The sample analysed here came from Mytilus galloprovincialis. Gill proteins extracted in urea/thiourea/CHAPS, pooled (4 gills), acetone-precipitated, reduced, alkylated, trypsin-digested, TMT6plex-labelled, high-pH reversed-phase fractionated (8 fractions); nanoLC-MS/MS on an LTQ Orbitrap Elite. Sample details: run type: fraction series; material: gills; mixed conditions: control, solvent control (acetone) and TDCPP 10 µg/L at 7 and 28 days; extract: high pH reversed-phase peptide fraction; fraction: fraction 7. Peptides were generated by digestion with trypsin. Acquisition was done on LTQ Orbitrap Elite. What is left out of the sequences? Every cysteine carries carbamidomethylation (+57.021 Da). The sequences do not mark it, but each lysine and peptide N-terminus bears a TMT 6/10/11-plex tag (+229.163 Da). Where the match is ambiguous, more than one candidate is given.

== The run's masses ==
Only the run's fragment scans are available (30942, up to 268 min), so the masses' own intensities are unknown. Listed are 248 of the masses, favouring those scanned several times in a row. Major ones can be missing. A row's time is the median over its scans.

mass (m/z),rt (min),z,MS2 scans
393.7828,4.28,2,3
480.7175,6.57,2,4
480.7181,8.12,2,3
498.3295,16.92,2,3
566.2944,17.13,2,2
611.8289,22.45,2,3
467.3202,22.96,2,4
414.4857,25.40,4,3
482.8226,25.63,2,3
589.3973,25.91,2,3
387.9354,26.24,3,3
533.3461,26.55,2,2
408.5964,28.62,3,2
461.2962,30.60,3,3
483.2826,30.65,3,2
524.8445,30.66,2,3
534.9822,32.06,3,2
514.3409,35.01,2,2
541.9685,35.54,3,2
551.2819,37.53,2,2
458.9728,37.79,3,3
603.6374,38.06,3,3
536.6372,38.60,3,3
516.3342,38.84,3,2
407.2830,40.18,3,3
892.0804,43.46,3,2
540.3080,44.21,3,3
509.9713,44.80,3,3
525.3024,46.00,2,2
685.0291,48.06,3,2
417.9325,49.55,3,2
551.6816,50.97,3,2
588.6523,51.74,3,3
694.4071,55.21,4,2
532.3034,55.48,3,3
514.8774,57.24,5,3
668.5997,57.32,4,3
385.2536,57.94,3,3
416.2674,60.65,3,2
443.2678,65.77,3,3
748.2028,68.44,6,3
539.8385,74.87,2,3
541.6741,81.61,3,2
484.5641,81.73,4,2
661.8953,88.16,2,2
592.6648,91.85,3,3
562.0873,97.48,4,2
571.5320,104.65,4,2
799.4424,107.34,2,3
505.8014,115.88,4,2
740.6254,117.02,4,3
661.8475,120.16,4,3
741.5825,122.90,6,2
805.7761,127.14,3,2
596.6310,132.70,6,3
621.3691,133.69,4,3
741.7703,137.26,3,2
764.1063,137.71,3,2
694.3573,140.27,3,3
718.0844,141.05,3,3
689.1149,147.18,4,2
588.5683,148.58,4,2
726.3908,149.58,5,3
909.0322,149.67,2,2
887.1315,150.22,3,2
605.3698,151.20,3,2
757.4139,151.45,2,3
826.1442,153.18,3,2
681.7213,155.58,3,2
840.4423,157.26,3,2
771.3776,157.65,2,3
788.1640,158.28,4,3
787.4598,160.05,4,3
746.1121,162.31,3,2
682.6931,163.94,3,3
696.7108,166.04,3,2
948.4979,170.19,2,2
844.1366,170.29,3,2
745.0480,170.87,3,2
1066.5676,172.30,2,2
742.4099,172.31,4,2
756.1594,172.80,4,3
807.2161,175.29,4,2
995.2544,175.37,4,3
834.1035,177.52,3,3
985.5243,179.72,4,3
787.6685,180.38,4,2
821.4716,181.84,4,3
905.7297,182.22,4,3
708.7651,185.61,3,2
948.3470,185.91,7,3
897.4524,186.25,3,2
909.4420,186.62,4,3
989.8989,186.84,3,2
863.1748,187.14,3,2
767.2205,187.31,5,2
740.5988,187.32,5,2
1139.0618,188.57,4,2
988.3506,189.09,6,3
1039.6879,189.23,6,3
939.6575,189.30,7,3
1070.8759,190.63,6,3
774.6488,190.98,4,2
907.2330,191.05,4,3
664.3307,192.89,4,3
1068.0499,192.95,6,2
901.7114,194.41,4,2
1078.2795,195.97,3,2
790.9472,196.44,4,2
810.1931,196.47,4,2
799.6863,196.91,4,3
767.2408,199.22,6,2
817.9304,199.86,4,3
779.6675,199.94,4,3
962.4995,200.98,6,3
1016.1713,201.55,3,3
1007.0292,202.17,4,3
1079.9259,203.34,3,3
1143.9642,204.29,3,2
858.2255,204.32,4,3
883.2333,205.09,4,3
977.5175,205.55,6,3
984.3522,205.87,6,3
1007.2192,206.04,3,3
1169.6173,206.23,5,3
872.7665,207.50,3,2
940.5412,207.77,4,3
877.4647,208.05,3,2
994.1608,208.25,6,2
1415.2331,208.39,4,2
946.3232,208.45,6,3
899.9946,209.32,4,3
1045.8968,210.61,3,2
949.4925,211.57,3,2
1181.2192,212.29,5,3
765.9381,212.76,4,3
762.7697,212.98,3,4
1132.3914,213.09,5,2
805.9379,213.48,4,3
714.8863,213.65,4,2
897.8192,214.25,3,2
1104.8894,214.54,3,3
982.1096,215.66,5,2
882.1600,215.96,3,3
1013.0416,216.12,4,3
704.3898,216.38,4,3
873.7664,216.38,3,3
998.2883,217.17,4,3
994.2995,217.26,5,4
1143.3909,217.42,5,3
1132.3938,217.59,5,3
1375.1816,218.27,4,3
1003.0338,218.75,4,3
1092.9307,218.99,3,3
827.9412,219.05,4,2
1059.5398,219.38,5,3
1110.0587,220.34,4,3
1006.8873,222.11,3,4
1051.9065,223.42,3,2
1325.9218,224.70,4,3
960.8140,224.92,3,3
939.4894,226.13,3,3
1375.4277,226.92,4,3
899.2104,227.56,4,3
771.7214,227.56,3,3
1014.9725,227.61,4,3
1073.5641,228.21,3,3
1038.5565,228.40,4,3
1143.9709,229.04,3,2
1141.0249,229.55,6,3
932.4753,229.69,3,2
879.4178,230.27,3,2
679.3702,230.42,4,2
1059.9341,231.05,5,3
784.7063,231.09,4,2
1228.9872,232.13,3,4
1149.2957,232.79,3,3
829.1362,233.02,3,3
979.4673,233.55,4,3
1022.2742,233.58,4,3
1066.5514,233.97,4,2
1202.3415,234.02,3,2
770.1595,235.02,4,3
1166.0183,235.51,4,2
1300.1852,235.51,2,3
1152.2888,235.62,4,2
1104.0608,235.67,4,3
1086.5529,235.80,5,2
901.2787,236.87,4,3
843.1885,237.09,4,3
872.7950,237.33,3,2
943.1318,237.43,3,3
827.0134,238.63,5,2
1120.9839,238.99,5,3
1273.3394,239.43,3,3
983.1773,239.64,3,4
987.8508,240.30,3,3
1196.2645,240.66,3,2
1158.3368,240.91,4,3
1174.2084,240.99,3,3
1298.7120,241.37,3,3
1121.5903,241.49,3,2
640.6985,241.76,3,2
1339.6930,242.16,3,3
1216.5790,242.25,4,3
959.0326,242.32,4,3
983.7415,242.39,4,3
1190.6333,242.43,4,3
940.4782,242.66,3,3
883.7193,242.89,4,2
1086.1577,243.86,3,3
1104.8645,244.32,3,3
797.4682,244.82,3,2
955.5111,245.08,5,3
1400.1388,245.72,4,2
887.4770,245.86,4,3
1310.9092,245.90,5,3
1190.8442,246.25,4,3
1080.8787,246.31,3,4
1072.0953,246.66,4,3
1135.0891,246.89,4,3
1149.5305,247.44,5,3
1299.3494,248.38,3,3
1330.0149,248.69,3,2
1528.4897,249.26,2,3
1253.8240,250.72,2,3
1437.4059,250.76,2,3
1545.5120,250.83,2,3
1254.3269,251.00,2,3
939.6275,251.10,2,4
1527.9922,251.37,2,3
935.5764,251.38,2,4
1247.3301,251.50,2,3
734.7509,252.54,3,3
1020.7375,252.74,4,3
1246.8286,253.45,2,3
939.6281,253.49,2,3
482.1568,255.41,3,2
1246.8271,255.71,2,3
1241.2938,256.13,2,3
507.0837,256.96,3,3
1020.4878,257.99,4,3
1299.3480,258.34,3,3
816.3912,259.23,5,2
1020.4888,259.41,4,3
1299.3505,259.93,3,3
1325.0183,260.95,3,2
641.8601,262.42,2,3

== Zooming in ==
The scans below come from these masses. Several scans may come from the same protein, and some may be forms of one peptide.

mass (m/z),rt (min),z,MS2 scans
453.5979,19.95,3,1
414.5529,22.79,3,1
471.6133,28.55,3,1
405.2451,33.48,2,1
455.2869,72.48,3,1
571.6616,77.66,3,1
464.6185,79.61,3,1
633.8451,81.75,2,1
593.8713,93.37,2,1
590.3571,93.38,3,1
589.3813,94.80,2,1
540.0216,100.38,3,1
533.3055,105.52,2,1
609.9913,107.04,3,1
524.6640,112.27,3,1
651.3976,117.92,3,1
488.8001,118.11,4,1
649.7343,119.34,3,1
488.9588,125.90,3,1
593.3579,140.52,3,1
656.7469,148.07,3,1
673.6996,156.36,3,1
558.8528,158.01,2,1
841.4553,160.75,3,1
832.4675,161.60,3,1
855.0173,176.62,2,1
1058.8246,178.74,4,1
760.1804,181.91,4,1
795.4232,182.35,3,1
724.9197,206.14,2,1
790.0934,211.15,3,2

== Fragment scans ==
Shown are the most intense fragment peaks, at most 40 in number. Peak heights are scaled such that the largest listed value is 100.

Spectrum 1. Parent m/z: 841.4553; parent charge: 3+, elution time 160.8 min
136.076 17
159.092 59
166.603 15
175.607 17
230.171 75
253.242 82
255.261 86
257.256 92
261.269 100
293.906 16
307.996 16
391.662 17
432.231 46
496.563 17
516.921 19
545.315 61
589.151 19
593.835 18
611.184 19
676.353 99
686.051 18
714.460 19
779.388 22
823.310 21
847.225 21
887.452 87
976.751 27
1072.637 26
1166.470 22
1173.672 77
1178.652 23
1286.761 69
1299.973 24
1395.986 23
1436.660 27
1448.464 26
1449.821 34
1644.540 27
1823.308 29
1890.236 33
Matches: {"SDLMPNWYITSENLKPR": 0.99}
Protein: beta-N-acetylhexosaminidase (MGAL_10B042434, A0A8B6CZ54)
Ions assigned: 1072.64 [y7], 1173.67 [y8], 1286.76 [y9], 1449.82 [y10], 432.23 [b2], 545.32 [b3], 676.35 [b4], 887.45 [b6], 136.08 [immonium Y], 159.09 [immonium W], 230.17 [whole tag]

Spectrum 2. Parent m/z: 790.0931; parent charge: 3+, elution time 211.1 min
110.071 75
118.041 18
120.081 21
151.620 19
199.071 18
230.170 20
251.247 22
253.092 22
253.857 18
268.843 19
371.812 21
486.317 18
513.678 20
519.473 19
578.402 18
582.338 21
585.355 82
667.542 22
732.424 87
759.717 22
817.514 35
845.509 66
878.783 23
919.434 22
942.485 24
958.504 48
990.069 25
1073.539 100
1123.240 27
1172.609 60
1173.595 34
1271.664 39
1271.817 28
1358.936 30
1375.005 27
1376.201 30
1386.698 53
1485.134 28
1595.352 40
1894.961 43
Matches: {"QINFIHDVVDMLNIGPGTR": 0.90}
Protein: VWFA domain-containing protein (MGAL_10B003084, A0A8B6ELM7)
Ions assigned: 958.50 [y9], 1073.54 [y10], 1172.61 [y11], 1271.66 [y12], 1386.70 [y13], 585.36 [b3], 732.42 [b4], 845.51 [b5], 582.34 [y6-H2O], 817.51 [a5], 253.09 [int(HD)], 110.07 [immonium H], 120.08 [immonium F], 230.17 [whole tag]

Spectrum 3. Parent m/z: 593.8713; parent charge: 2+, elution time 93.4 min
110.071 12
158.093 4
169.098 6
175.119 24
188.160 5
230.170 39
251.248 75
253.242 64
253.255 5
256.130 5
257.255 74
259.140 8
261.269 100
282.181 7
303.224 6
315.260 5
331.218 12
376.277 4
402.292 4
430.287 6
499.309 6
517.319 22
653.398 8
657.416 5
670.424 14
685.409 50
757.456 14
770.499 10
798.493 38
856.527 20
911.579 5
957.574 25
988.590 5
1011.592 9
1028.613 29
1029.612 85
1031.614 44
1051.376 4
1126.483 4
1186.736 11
Matches: {"TVSPALITR": 0.99}
Protein: Cullin-associated NEDD8-dissociated protein 1 (MGAL_10B048999, A0A8B6GZC3)
Ions assigned: 175.12 [y1], 670.42 [y6], 757.46 [y7], 856.53 [y8], 331.22 [b1], 430.29 [b2], 517.32 [b3], 685.41 [b5], 798.49 [b6], 911.58 [b7], 158.09 [y1-NH3], 259.14 [y2-NH3], 653.40 [y6-NH3], 499.31 [b3-H2O], 303.22 [a1], 402.29 [a2], 657.42 [a5], 770.50 [a6], 1186.74 [parent], 256.13 [int(SPA)], 282.18 [int(PAL)], 230.17 [whole tag]

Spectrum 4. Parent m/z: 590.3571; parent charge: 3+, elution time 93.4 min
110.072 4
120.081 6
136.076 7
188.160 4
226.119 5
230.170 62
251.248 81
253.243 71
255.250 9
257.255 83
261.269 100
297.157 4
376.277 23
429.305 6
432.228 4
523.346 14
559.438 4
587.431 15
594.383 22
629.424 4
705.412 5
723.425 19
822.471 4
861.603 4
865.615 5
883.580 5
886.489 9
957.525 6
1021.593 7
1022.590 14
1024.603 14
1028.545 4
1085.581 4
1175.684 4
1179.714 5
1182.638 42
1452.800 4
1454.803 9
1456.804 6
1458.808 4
Matches: {"KPGAAYEAFK": 0.99}
Protein: Eukaryotic translation initiation factor 2 subunit 1 (MGAL_10B055447, A0A8B6DKW8)
Ions assigned: 376.28 [y1], 523.35 [y2], 594.38 [y3], 723.43 [y4], 886.49 [y5], 957.53 [y6], 1085.58 [y8], 1182.64 [y9], 587.43 [b1], 883.58 [b5], 1175.68 [b7], 705.41 [y4-H2O], 559.44 [a1], 226.12 [int(PGA)], 297.16 [int(PGAA)], 120.08 [immonium F], 136.08 [immonium Y], 230.17 [whole tag]

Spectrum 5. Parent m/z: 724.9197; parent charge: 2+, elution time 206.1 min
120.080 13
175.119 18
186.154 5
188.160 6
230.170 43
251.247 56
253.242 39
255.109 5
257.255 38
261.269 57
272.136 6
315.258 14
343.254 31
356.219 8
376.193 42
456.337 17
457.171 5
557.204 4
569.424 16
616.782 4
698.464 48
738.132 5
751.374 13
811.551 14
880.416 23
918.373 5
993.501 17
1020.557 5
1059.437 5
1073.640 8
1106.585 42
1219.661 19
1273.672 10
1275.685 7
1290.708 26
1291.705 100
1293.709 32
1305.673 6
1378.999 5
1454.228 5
Matches: {"LLLELFDSNR": 0.99}
Protein: E3 ubiquitin-protein ligase (MGAL_10B043255, A0A8B6CWC4)
Ions assigned: 175.12 [y1], 376.19 [y3], 751.37 [y6], 880.42 [y7], 993.50 [y8], 1106.59 [y9], 343.25 [b1], 456.34 [b2], 569.42 [b3], 698.46 [b4], 811.55 [b5], 1073.64 [b7], 272.14 [y2-NH3], 315.26 [a1], 356.22 [int(LLE)], 120.08 [immonium F], 230.17 [whole tag]

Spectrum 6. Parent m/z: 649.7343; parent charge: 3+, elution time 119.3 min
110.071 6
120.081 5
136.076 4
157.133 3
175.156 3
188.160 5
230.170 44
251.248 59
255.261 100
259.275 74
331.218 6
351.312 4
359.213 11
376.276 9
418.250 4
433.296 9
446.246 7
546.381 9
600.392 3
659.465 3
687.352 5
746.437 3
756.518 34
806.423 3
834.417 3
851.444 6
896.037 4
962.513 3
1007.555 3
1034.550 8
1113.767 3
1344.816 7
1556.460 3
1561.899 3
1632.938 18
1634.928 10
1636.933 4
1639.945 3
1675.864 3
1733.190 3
Matches: {"ESPGSFKPLIGK": 0.99}
Protein: Glutathione S-transferase (MGAL_10B064320, A0A8B6BET0)
Ions assigned: 376.28 [y1], 433.30 [y2], 546.38 [y3], 659.47 [y4], 756.52 [y5], 1113.77 [y6], 359.21 [b1], 446.25 [b2], 687.35 [b5], 834.42 [b6], 331.22 [a1], 418.25 [a2], 806.42 [a6], 746.44 [int(PGSFK)], 120.08 [immonium F], 230.17 [whole tag]

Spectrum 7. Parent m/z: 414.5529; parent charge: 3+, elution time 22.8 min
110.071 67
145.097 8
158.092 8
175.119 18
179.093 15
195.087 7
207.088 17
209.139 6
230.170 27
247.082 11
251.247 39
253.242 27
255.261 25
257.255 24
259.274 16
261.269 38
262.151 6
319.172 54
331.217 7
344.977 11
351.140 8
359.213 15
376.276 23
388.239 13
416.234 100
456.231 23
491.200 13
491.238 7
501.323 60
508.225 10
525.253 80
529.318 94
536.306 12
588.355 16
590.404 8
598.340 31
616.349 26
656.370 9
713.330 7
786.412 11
Matches: {"EGLSTS(-18.01)HGSR": 0.90}
Protein: VWFA domain-containing protein (MGAL_10B003084, A0A8B6ELM7)
Ions assigned: 175.12 [y1], 262.15 [y2], 319.17 [y3], 456.23 [y4], 525.25 [y5], 713.33 [y7], 359.21 [b1], 416.23 [b2], 529.32 [b3], 616.35 [b4], 786.41 [b6], 158.09 [y1-NH3], 508.23 [y5-NH3], 598.34 [b4-H2O], 331.22 [a1], 388.24 [a2], 501.32 [a3], 588.36 [a4], 179.09 [int(S(-18.01)H-CO)], 195.09 [int(HG)], 207.09 [int(S(-18.01)H)], 351.14 [int(S(-18.01)HGS)], 110.07 [immonium H], 230.17 [whole tag]

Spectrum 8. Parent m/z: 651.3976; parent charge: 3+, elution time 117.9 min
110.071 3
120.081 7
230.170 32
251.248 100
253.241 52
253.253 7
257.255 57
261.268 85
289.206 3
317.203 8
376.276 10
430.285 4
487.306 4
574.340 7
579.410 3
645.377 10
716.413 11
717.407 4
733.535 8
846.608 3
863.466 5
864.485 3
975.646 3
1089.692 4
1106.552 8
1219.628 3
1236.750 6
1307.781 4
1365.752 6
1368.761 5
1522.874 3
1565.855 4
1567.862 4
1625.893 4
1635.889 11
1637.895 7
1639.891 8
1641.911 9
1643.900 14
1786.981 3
Matches: {"SIGSAAFNELKK": 0.99}
Protein: VWFA domain-containing protein (MGAL_10B003084, A0A8B6ELM7)
Ions assigned: 376.28 [y1], 733.54 [y2], 846.61 [y3], 975.65 [y4], 1089.69 [y5], 1236.75 [y6], 1307.78 [y7], 1522.87 [y10], 317.20 [b1], 430.29 [b2], 487.31 [b3], 574.34 [b4], 645.38 [b5], 716.41 [b6], 863.47 [b7], 1106.55 [b9], 1219.63 [b10], 289.21 [a1], 120.08 [immonium F], 230.17 [whole tag]

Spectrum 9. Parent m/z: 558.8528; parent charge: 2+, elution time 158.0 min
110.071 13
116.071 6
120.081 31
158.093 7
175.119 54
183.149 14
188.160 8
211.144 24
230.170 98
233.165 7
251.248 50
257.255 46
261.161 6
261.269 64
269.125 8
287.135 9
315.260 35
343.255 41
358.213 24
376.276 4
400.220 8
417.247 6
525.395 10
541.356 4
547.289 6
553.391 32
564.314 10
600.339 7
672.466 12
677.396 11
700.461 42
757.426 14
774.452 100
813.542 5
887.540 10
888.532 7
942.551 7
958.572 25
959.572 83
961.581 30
Matches: {"LPIFLER": 0.90, "LPLFLER": 0.10}
Leucine and isoleucine cannot be told apart here.
Protein: Cullin-associated NEDD8-dissociated protein 1 (MGAL_10B048999, A0A8B6GZC3)
Ions assigned, taking the likeliest candidate: 175.12 [y1], 417.25 [y3], 564.31 [y4], 677.40 [y5], 774.45 [y6], 343.26 [b1], 553.39 [b3], 700.46 [b4], 813.54 [b5], 158.09 [y1-NH3], 287.14 [y2-NH3], 400.22 [y3-NH3], 547.29 [y4-NH3], 757.43 [y6-NH3], 315.26 [a1], 525.40 [a3], 672.47 [a4], 183.15 [int(PI-CO)], 211.14 [int(PI)], 233.17 [int(IF-CO)], 261.16 [int(IF)], 358.21 [int(PIF)], 600.34 [int(PIFLE)], 120.08 [immonium F], 230.17 [whole tag]

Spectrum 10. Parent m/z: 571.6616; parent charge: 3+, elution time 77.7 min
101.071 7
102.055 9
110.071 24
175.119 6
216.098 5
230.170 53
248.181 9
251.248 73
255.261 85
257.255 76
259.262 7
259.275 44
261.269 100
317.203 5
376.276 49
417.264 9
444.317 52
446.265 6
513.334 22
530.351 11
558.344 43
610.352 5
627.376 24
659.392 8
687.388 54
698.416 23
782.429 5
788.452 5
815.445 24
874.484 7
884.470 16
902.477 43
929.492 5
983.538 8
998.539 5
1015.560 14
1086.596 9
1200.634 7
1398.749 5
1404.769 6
Matches: {"SQLEQSLANHK": 0.99}
Protein: Epidermal growth factor receptor kinase substrate 8 (MGAL_10B049922, A0A8B6GL66)
Ions assigned: 376.28 [y1], 513.33 [y2], 627.38 [y3], 698.42 [y4], 317.20 [b1], 558.34 [b3], 687.39 [b4], 815.45 [b5], 902.48 [b6], 1015.56 [b7], 1086.60 [b8], 1200.63 [b9], 610.35 [y3-NH3], 884.47 [b6-H2O], 998.54 [b7-NH3], 417.26 [a2], 530.35 [a3], 659.39 [a4], 874.48 [a6], 216.10 [int(QS)], 101.07 [immonium Q], 102.06 [immonium E], 110.07 [immonium H], 230.17 [whole tag]

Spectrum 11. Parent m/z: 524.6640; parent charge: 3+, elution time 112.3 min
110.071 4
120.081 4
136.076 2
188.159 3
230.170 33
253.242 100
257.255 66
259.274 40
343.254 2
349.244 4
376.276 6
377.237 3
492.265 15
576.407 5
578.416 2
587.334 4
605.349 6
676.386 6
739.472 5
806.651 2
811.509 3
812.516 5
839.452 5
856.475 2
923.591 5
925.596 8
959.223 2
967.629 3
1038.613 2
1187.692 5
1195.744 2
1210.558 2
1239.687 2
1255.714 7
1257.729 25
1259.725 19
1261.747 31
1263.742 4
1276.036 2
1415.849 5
Matches: {"FDLAYKK": 0.90}
Protein: Fucolectin tachylectin-4 pentraxin-1 domain-containing protein (MGAL_10B059956, A0A8B6E4M4)
Ions assigned: 376.28 [y1], 967.63 [y4], 1195.74 [y6], 377.24 [b1], 492.27 [b2], 605.35 [b3], 676.39 [b4], 839.45 [b5], 587.33 [b3-H2O], 349.24 [a1], 120.08 [immonium F], 136.08 [immonium Y], 230.17 [whole tag]

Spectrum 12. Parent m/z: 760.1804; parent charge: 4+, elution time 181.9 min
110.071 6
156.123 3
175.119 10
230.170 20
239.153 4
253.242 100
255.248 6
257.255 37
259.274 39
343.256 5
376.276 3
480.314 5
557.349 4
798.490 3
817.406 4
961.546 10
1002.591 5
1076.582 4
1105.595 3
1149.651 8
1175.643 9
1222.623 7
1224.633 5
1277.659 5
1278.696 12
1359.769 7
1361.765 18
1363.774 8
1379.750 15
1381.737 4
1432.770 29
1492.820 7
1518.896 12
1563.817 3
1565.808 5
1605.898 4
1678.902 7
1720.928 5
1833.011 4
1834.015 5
Matches: {"GKATECVLDLLTEFNKVQER": 0.99}
Protein: Fucolectin tachylectin-4 pentraxin-1 domain-containing protein (MGAL_10B059956, A0A8B6E4M4)
Ions assigned: 175.12 [y1], 1002.59 [y6], 1149.65 [y7], 1278.70 [y8], 1379.75 [y9], 1492.82 [y10], 1605.90 [y11], 1720.93 [y12], 1834.02 [y13], 1105.60 [b6], 1432.77 [b9], 1361.77 [y9-H2O], 230.17 [whole tag]

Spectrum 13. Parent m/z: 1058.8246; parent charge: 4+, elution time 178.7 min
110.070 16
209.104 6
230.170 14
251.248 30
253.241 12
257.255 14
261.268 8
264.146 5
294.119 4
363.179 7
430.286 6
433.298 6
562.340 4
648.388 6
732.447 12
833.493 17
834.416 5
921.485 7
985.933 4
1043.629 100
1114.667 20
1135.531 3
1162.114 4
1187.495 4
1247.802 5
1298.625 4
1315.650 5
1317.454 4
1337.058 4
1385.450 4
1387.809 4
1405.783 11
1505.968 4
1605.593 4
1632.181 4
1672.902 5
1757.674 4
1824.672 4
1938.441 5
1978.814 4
Matches: {"TVFATGN(+0.98)GERPGIANVVVVLTDGNTNPGHAPITGLEGK": 0.90}
Protein: VWFA domain-containing protein (MGAL_10B003084, A0A8B6ELM7)
Ions assigned: 433.30 [y2], 562.34 [y3], 732.45 [y5], 833.49 [y6], 1043.63 [y8], 1114.67 [y9], 430.29 [b2], 648.39 [b4], 921.49 [b7], 209.10 [int(HA)], 363.18 [int(PGHA)], 110.07 [immonium H], 230.17 [whole tag]

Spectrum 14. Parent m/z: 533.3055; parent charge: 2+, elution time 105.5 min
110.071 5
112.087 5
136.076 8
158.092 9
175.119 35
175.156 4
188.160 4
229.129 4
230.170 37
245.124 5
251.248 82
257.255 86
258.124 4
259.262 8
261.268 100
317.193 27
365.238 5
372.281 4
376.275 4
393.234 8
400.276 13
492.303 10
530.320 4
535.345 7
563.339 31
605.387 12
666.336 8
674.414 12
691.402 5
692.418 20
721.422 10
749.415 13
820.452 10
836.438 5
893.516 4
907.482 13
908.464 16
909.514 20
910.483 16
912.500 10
Matches: {"GLYWAAR": 0.98}
Protein: beta-N-acetylhexosaminidase (MGAL_10B042434, A0A8B6CZ54)
Ions assigned: 175.12 [y1], 317.19 [y3], 666.34 [y5], 400.28 [b2], 563.34 [b3], 749.42 [b4], 820.45 [b5], 158.09 [y1-NH3], 229.13 [y2-NH3], 372.28 [a2], 535.35 [a3], 721.42 [a4], 112.09 [immonium R-NH3], 136.08 [immonium Y], 230.17 [whole tag]

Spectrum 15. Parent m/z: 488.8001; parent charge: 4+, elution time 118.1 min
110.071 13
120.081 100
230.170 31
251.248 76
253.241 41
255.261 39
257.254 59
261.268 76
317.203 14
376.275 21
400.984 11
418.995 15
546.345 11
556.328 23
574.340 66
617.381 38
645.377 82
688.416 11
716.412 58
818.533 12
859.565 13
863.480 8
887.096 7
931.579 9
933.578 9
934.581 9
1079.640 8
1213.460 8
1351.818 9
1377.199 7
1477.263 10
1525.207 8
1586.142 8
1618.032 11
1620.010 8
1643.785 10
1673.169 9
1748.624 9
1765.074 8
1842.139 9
The same neutral mass as scan 8, at another charge and at about the same time. Recurring here: scan 8's b1, b4, b5, b6, b7 and y1.
Matches: {"SIGSAAFNELKK": 0.99}
Protein: VWFA domain-containing protein (MGAL_10B003084, A0A8B6ELM7)
Ions assigned: 376.28 [y1], 317.20 [b1], 574.34 [b4], 645.38 [b5], 716.41 [b6], 863.48 [b7], 556.33 [b4-H2O], 546.35 [a4], 617.38 [a5], 688.42 [a6], 120.08 [immonium F], 230.17 [whole tag]

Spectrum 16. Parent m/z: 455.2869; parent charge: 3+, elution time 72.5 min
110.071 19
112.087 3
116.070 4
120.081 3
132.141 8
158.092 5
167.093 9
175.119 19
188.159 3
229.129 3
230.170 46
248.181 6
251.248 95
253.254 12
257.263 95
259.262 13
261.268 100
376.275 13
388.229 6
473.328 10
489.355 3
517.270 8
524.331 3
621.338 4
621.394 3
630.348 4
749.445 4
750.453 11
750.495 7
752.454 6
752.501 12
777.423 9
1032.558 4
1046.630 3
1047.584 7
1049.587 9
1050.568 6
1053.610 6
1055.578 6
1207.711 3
Matches: {"KFIEAAAR": 0.90}
Protein: COP9 signalosome complex subunit 4 (MGAL_10B001516, A0A8B6CLS4)
Ions assigned: 175.12 [y1], 388.23 [y4], 517.27 [y5], 630.35 [y6], 777.42 [y7], 524.33 [b5++], 158.09 [y1-NH3], 229.13 [y2-NH3], 112.09 [immonium R-NH3], 120.08 [immonium F], 230.17 [whole tag]

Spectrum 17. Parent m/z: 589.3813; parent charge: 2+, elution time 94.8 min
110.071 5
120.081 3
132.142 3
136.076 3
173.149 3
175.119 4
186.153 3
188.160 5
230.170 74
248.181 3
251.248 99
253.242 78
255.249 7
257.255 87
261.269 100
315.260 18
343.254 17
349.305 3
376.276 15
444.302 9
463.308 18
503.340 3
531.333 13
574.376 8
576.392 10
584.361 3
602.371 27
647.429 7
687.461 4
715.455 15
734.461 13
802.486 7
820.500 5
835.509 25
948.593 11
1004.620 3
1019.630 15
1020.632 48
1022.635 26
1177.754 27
Matches: {"LTSAISK": 0.99}
Protein: Cullin-associated NEDD8-dissociated protein 1 (MGAL_10B048999, A0A8B6GZC3)
Ions assigned: 376.28 [y1], 463.31 [y2], 576.39 [y3], 647.43 [y4], 734.46 [y5], 835.51 [y6], 343.25 [b1], 444.30 [b2], 531.33 [b3], 602.37 [b4], 715.46 [b5], 802.49 [b6], 584.36 [b4-H2O], 315.26 [a1], 503.34 [a3], 574.38 [a4], 687.46 [a5], 1177.75 [parent], 230.17 [whole tag]

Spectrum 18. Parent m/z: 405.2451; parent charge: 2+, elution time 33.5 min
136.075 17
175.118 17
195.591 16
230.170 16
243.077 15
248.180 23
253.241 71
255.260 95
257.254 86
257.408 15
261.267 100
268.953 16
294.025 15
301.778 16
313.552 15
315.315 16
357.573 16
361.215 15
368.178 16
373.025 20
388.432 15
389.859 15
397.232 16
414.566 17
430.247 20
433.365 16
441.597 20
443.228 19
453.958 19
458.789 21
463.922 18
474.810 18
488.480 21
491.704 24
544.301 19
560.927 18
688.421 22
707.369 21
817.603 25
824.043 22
Matches: unknown

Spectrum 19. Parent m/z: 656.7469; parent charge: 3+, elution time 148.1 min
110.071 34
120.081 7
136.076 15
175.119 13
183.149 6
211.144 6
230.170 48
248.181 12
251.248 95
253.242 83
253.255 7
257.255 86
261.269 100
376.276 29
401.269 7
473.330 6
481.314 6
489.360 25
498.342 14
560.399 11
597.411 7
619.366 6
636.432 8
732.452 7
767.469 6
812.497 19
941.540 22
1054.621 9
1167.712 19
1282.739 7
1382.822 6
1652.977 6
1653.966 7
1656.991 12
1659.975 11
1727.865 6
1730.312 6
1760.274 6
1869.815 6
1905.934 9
Matches: {"KVDLIESQVPLLR": 0.99}
Protein: Proteasome activator subunit 4 (MGAL_10B050625, A0A8B6DN62)
Ions assigned: 175.12 [y1], 498.34 [y4], 597.41 [y5], 812.50 [y7], 941.54 [y8], 1054.62 [y9], 1167.71 [y10], 1282.74 [y11], 401.27 [b3++], 481.31 [y4-NH3], 230.17 [whole tag]

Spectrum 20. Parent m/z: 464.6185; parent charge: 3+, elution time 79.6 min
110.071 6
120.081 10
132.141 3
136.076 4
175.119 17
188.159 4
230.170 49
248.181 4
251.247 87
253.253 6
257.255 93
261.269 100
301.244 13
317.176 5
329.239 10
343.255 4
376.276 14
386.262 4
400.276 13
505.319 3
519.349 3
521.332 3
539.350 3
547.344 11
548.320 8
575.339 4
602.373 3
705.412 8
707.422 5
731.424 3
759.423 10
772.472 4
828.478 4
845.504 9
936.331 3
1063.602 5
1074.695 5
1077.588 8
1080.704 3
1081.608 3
Matches: {"VAFPDTKR": 0.99}
Protein: Protein ABHD13 (MGAL_10B031249, A0A8B6H247)
Ions assigned: 175.12 [y1], 845.50 [y5], 1063.60 [y7], 329.24 [b1], 400.28 [b2], 547.34 [b3], 759.42 [b5], 731.42 [y4-NH3], 828.48 [y5-NH3], 301.24 [a1], 519.35 [a3], 120.08 [immonium F], 230.17 [whole tag]

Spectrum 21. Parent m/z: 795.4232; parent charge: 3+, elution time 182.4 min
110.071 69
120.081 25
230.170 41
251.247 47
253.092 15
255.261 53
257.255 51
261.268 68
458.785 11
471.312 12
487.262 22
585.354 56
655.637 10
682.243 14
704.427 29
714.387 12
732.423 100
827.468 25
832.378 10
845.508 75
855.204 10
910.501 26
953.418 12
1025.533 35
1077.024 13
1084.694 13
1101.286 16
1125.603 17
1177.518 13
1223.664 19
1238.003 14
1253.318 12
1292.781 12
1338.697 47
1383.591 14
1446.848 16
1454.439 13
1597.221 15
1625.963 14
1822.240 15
Against scan 2, the neutral mass is about 15.99 Da heavier. Recurring here: scan 2's b3, b4 and b5.
Matches: {"QINFIHDVVDM(+15.99)LNIGPGTR": 0.90}
Protein: VWFA domain-containing protein (MGAL_10B003084, A0A8B6ELM7)
Ions assigned: 487.26 [y5], 714.39 [y7], 827.47 [y8], 471.31 [b2], 585.35 [b3], 732.42 [b4], 845.51 [b5], 1025.53 [y10-CH4SO], 1223.66 [y12-CH4SO], 1338.70 [y13-CH4SO], 704.43 [a4], 110.07 [immonium H], 120.08 [immonium F], 230.17 [whole tag]

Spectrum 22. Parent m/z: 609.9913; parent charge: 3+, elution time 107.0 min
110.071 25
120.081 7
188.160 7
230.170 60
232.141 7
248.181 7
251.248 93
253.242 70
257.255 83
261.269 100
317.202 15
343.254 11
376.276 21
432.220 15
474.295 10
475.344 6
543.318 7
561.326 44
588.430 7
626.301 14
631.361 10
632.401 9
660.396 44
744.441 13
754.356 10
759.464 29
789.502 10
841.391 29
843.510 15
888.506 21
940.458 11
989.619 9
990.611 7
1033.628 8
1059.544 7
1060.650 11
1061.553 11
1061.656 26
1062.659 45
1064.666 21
Matches: {"LMSVVEVSQGHAEGR": 0.99}
Protein: Dynein heavy chain tail domain-containing protein (MGAL_10B090015, A0A8B6D0I8)
Ions assigned: 232.14 [y2], 432.22 [y4], 626.30 [y6], 754.36 [y7], 841.39 [y8], 940.46 [y9], 343.25 [b1], 474.30 [b2], 561.33 [b3], 660.40 [b4], 759.46 [b5], 888.51 [b6], 543.32 [b3-H2O], 632.40 [a4], 110.07 [immonium H], 230.17 [whole tag]

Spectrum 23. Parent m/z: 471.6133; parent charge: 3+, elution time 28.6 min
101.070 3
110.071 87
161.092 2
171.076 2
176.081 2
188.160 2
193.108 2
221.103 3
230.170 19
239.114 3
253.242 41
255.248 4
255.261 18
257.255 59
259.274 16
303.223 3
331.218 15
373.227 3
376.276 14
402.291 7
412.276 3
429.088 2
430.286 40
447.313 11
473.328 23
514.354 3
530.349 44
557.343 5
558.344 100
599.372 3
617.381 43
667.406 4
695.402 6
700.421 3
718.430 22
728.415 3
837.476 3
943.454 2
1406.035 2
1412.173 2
Matches: {"TVQHTSGPK": 0.99}
Protein: Vitelline membrane outer layer 1-like protein (MGAL_10B064031, A0A8B6E1P9)
Ions assigned: 376.28 [y1], 473.33 [y2], 530.35 [y3], 617.38 [y4], 718.43 [y5], 331.22 [b1], 430.29 [b2], 558.34 [b3], 695.40 [b4], 599.37 [y4-H2O], 700.42 [y5-H2O], 837.48 [y6-H2O], 412.28 [b2-H2O], 303.22 [a1], 402.29 [a2], 667.41 [a4], 221.10 [int(HT-H2O)], 239.11 [int(HT)], 101.07 [immonium Q], 110.07 [immonium H], 230.17 [whole tag]

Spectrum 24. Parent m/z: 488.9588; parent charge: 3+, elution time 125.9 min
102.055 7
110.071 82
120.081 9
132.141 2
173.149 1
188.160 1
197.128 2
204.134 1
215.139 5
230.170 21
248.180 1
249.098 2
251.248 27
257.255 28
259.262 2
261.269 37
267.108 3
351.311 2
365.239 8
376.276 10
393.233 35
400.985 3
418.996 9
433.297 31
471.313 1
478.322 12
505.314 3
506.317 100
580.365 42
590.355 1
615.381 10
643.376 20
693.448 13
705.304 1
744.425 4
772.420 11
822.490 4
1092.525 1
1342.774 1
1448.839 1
Matches: {"YLHEIFGK": 0.99}
Protein: Steroid 21-hydroxylase (MGAL_10B020497, A0A8B6CKP9)
Ions assigned: 376.28 [y1], 433.30 [y2], 580.37 [y3], 693.45 [y4], 822.49 [y5], 393.23 [b1], 506.32 [b2], 643.38 [b3], 772.42 [b4], 365.24 [a1], 478.32 [a2], 615.38 [a3], 744.43 [a4], 249.10 [int(HE-H2O)], 267.11 [int(HE)], 102.06 [immonium E], 110.07 [immonium H], 120.08 [immonium F], 230.17 [whole tag]

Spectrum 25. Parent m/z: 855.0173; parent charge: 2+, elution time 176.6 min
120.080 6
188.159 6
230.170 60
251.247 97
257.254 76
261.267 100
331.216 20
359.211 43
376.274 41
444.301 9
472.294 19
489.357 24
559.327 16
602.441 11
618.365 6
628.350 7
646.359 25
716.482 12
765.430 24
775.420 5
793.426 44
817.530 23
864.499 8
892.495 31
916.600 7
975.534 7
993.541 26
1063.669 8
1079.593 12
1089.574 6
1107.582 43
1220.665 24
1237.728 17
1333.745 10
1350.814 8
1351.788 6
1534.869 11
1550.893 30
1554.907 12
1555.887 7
Matches: {"EISSFVTNIIK": 0.99}
Protein: Cullin-associated NEDD8-dissociated protein 1 (MGAL_10B048999, A0A8B6GZC3)
Ions assigned: 376.27 [y1], 489.36 [y2], 602.44 [y3], 716.48 [y4], 817.53 [y5], 916.60 [y6], 1063.67 [y7], 1237.73 [y9], 1350.81 [y10], 359.21 [b1], 472.29 [b2], 559.33 [b3], 646.36 [b4], 793.43 [b5], 892.50 [b6], 993.54 [b7], 1107.58 [b8], 1220.67 [b9], 1333.75 [b10], 628.35 [b4-H2O], 775.42 [b5-H2O], 975.53 [b7-H2O], 1089.57 [b8-H2O], 331.22 [a1], 444.30 [a2], 618.37 [a4], 765.43 [a5], 864.50 [a6], 1079.59 [a8], 120.08 [immonium F], 230.17 [whole tag]

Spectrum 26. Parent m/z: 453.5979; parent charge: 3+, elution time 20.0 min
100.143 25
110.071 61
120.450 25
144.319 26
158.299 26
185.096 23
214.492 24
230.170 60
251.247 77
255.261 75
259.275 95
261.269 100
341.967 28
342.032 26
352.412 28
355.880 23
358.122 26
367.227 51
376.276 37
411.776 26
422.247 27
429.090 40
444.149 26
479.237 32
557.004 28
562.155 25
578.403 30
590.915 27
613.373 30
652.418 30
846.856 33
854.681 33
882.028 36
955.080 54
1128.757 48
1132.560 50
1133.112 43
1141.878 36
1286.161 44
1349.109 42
Matches: unidentified

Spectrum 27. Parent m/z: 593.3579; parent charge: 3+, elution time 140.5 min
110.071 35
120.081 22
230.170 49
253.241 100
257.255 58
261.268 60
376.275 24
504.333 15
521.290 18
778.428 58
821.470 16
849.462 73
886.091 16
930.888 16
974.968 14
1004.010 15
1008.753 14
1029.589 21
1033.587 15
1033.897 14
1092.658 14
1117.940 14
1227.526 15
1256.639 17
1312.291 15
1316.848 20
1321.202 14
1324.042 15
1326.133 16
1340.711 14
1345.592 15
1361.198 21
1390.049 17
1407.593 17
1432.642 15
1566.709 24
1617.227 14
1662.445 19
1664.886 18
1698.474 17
Matches: {"AGYLSGALALQQK": 0.99}
Protein: Uncharacterized protein (MGAL_10B051676, A0A8B6CD17)
Ions assigned: 376.28 [y1], 504.33 [y2], 521.29 [b3], 778.43 [b6], 849.46 [b7], 1033.59 [b9], 821.47 [a7], 230.17 [whole tag]

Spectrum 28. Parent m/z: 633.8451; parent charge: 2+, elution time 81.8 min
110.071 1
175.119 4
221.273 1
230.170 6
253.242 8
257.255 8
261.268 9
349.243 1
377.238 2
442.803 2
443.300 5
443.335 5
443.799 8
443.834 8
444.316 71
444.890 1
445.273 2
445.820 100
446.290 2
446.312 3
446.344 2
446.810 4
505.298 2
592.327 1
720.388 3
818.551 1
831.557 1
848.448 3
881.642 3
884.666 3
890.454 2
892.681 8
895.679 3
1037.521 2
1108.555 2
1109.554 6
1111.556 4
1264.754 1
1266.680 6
Matches: {"FQSQQMIR": 0.90}
Protein: Epidermal growth factor receptor kinase substrate 8 (MGAL_10B049922, A0A8B6GL66)
Ions assigned: 175.12 [y1], 890.45 [y7], 377.24 [b1], 505.30 [b2], 592.33 [b3], 720.39 [b4], 848.45 [b5], 349.24 [a1], 1266.68 [parent], 230.17 [whole tag]

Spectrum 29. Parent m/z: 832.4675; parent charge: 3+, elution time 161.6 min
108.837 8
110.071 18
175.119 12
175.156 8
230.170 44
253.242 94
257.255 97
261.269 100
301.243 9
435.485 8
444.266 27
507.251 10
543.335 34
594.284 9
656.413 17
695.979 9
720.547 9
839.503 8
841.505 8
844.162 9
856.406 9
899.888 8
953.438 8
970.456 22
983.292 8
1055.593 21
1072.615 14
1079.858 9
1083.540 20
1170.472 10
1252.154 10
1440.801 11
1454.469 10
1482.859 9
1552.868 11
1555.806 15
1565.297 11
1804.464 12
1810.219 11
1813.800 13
Matches: {"VDVLNAVDKINYVSGSSTR": 0.99}
Protein: VWFA domain-containing protein (MGAL_10B003084, A0A8B6ELM7)
Ions assigned: 175.12 [y1], 507.25 [y5], 594.28 [y6], 856.41 [y8], 970.46 [y9], 1083.54 [y10], 1440.80 [y11], 444.27 [b2], 543.34 [b3], 656.41 [b4], 841.51 [b6], 1055.59 [b8], 953.44 [y9-NH3], 301.24 [a1], 230.17 [whole tag]

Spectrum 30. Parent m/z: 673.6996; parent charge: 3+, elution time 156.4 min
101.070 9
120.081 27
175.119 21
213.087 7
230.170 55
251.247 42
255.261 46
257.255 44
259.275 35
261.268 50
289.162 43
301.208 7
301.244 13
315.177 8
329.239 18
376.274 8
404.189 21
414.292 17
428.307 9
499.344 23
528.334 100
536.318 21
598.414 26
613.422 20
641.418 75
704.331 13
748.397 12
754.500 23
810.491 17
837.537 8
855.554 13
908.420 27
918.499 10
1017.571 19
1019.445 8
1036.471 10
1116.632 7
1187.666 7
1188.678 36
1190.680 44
Matches: {"ALNLLTQQGFSNVN(+0.98)GGR": 0.99}
Protein: VWFA domain-containing protein (MGAL_10B003084, A0A8B6ELM7)
Ions assigned: 175.12 [y1], 289.16 [y3], 404.19 [y4], 704.33 [y7], 908.42 [y9], 1036.47 [y10], 301.21 [b1], 414.29 [b2], 528.33 [b3], 641.42 [b4], 754.50 [b5], 855.55 [b6], 1019.45 [y10-NH3], 837.54 [b6-H2O], 613.42 [a4], 101.07 [immonium Q], 120.08 [immonium F], 230.17 [whole tag]

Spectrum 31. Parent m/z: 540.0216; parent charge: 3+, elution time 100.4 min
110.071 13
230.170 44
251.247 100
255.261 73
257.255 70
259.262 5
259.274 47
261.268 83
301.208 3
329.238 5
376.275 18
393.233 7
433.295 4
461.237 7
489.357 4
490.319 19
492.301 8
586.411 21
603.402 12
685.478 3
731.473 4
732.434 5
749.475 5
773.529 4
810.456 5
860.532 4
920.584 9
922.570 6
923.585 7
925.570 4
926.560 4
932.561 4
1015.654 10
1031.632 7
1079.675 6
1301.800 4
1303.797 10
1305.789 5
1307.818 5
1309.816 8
Matches: {"KVSLELGGK": 0.90}
Protein: Formyltetrahydrofolate dehydrogenase (MGAL_10B056809, A0A8B6EE15)
Ions assigned: 376.28 [y1], 433.30 [y2], 490.32 [y3], 603.40 [y4], 932.56 [y7], 1031.63 [y8], 773.53 [b3], 1015.65 [b5], 230.17 [whole tag]

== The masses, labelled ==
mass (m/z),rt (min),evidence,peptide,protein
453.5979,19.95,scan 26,unknown,-
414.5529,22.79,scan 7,EGLSTS(-18.01)HGSR,VWFA domain-containing protein (A0A8B6ELM7)
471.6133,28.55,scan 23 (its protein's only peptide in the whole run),TVQHTSGPK,Vitelline membrane outer layer 1-like protein (A0A8B6E1P9) (rests on one peptide)
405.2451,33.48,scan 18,unknown,-
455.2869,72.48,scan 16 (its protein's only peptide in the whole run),KFIEAAAR,COP9 signalosome complex subunit 4 (A0A8B6CLS4) (rests on one peptide)
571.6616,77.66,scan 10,SQLEQSLANHK,Epidermal growth factor receptor kinase substrate 8 (A0A8B6GL66)
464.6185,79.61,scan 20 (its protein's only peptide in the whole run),VAFPDTKR,Protein ABHD13 (A0A8B6H247) (rests on one peptide)
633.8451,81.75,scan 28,FQSQQMIR,Epidermal growth factor receptor kinase substrate 8 (A0A8B6GL66)
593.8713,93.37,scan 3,TVSPALITR,Cullin-associated NEDD8-dissociated protein 1 (A0A8B6GZC3)
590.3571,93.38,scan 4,KPGAAYEAFK,Eukaryotic translation initiation factor 2 subunit 1 (A0A8B6DKW8)
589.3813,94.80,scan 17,LTSAISK,Cullin-associated NEDD8-dissociated protein 1 (A0A8B6GZC3)
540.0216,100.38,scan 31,KVSLELGGK,Formyltetrahydrofolate dehydrogenase (A0A8B6EE15)
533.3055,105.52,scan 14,GLYWAAR,beta-N-acetylhexosaminidase (A0A8B6CZ54)
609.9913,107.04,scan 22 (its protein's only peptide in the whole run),LMSVVEVSQGHAEGR,Dynein heavy chain tail domain-containing protein (A0A8B6D0I8) (rests on one peptide)
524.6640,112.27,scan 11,FDLAYKK,Fucolectin tachylectin-4 pentraxin-1 domain-containing protein (A0A8B6E4M4)
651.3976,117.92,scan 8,SIGSAAFNELKK,VWFA domain-containing protein (A0A8B6ELM7)
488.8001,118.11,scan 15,SIGSAAFNELKK,VWFA domain-containing protein (A0A8B6ELM7)
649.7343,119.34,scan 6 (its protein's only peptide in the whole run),ESPGSFKPLIGK,Glutathione S-transferase (A0A8B6BET0) (rests on one peptide)
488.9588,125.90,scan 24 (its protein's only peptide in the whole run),YLHEIFGK,Steroid 21-hydroxylase (A0A8B6CKP9) (rests on one peptide)
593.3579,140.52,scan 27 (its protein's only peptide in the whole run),AGYLSGALALQQK,Uncharacterized protein (A0A8B6CD17) (rests on one peptide)
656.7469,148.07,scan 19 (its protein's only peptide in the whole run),KVDLIESQVPLLR,Proteasome activator subunit 4 (A0A8B6DN62) (rests on one peptide)
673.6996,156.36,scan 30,ALNLLTQQGFSNVN(+0.98)GGR,VWFA domain-containing protein (A0A8B6ELM7)
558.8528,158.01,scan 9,LPIFLER,Cullin-associated NEDD8-dissociated protein 1 (A0A8B6GZC3)
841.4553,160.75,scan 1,SDLMPNWYITSENLKPR,beta-N-acetylhexosaminidase (A0A8B6CZ54)
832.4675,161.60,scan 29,VDVLNAVDKINYVSGSSTR,VWFA domain-containing protein (A0A8B6ELM7)
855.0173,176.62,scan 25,EISSFVTNIIK,Cullin-associated NEDD8-dissociated protein 1 (A0A8B6GZC3)
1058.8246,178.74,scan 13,TVFATGN(+0.98)GERPGIANVVVVLTDGNTNPGHAPITGLEGK,VWFA domain-containing protein (A0A8B6ELM7)
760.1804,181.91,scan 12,GKATECVLDLLTEFNKVQER,Fucolectin tachylectin-4 pentraxin-1 domain-containing protein (A0A8B6E4M4)
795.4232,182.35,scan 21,QINFIHDVVDM(+15.99)LNIGPGTR,VWFA domain-containing protein (A0A8B6ELM7)
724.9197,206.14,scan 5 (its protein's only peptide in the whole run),LLLELFDSNR,E3 ubiquitin-protein ligase (A0A8B6CWC4) (rests on one peptide)
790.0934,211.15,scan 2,QINFIHDVVDMLNIGPGTR,VWFA domain-containing protein (A0A8B6ELM7)

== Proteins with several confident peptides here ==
- Scans 1 and 14: 2 peptides of beta-N-acetylhexosaminidase (MGAL_10B042434, A0A8B6CZ54). These scans cover residues 118-134 and 648-654 of its 861 residues.
- Scans 2, 7, 8, 13, 15, 21, 29 and 30: 6 peptides of VWFA domain-containing protein (MGAL_10B003084, A0A8B6ELM7). These scans cover residues 26-44, 70-88, 99-136, 323-332, 441-452 and 515-531 of its 599 residues.
- Scans 3, 9, 17 and 25: 4 peptides of Cullin-associated NEDD8-dissociated protein 1 (MGAL_10B048999, A0A8B6GZC3). These scans cover residues 90-96, 241-251, 327-335 and 571-577 of its 1203 residues.
- Scans 10 and 28: 2 peptides of Epidermal growth factor receptor kinase substrate 8 (MGAL_10B049922, A0A8B6GL66). These scans cover residues 488-498 and 512-519 of its 759 residues.
- Scans 11 and 12: 2 peptides of Fucolectin tachylectin-4 pentraxin-1 domain-containing protein (MGAL_10B059956, A0A8B6E4M4). These scans cover residues 24-43 and 81-87 of its 171 residues.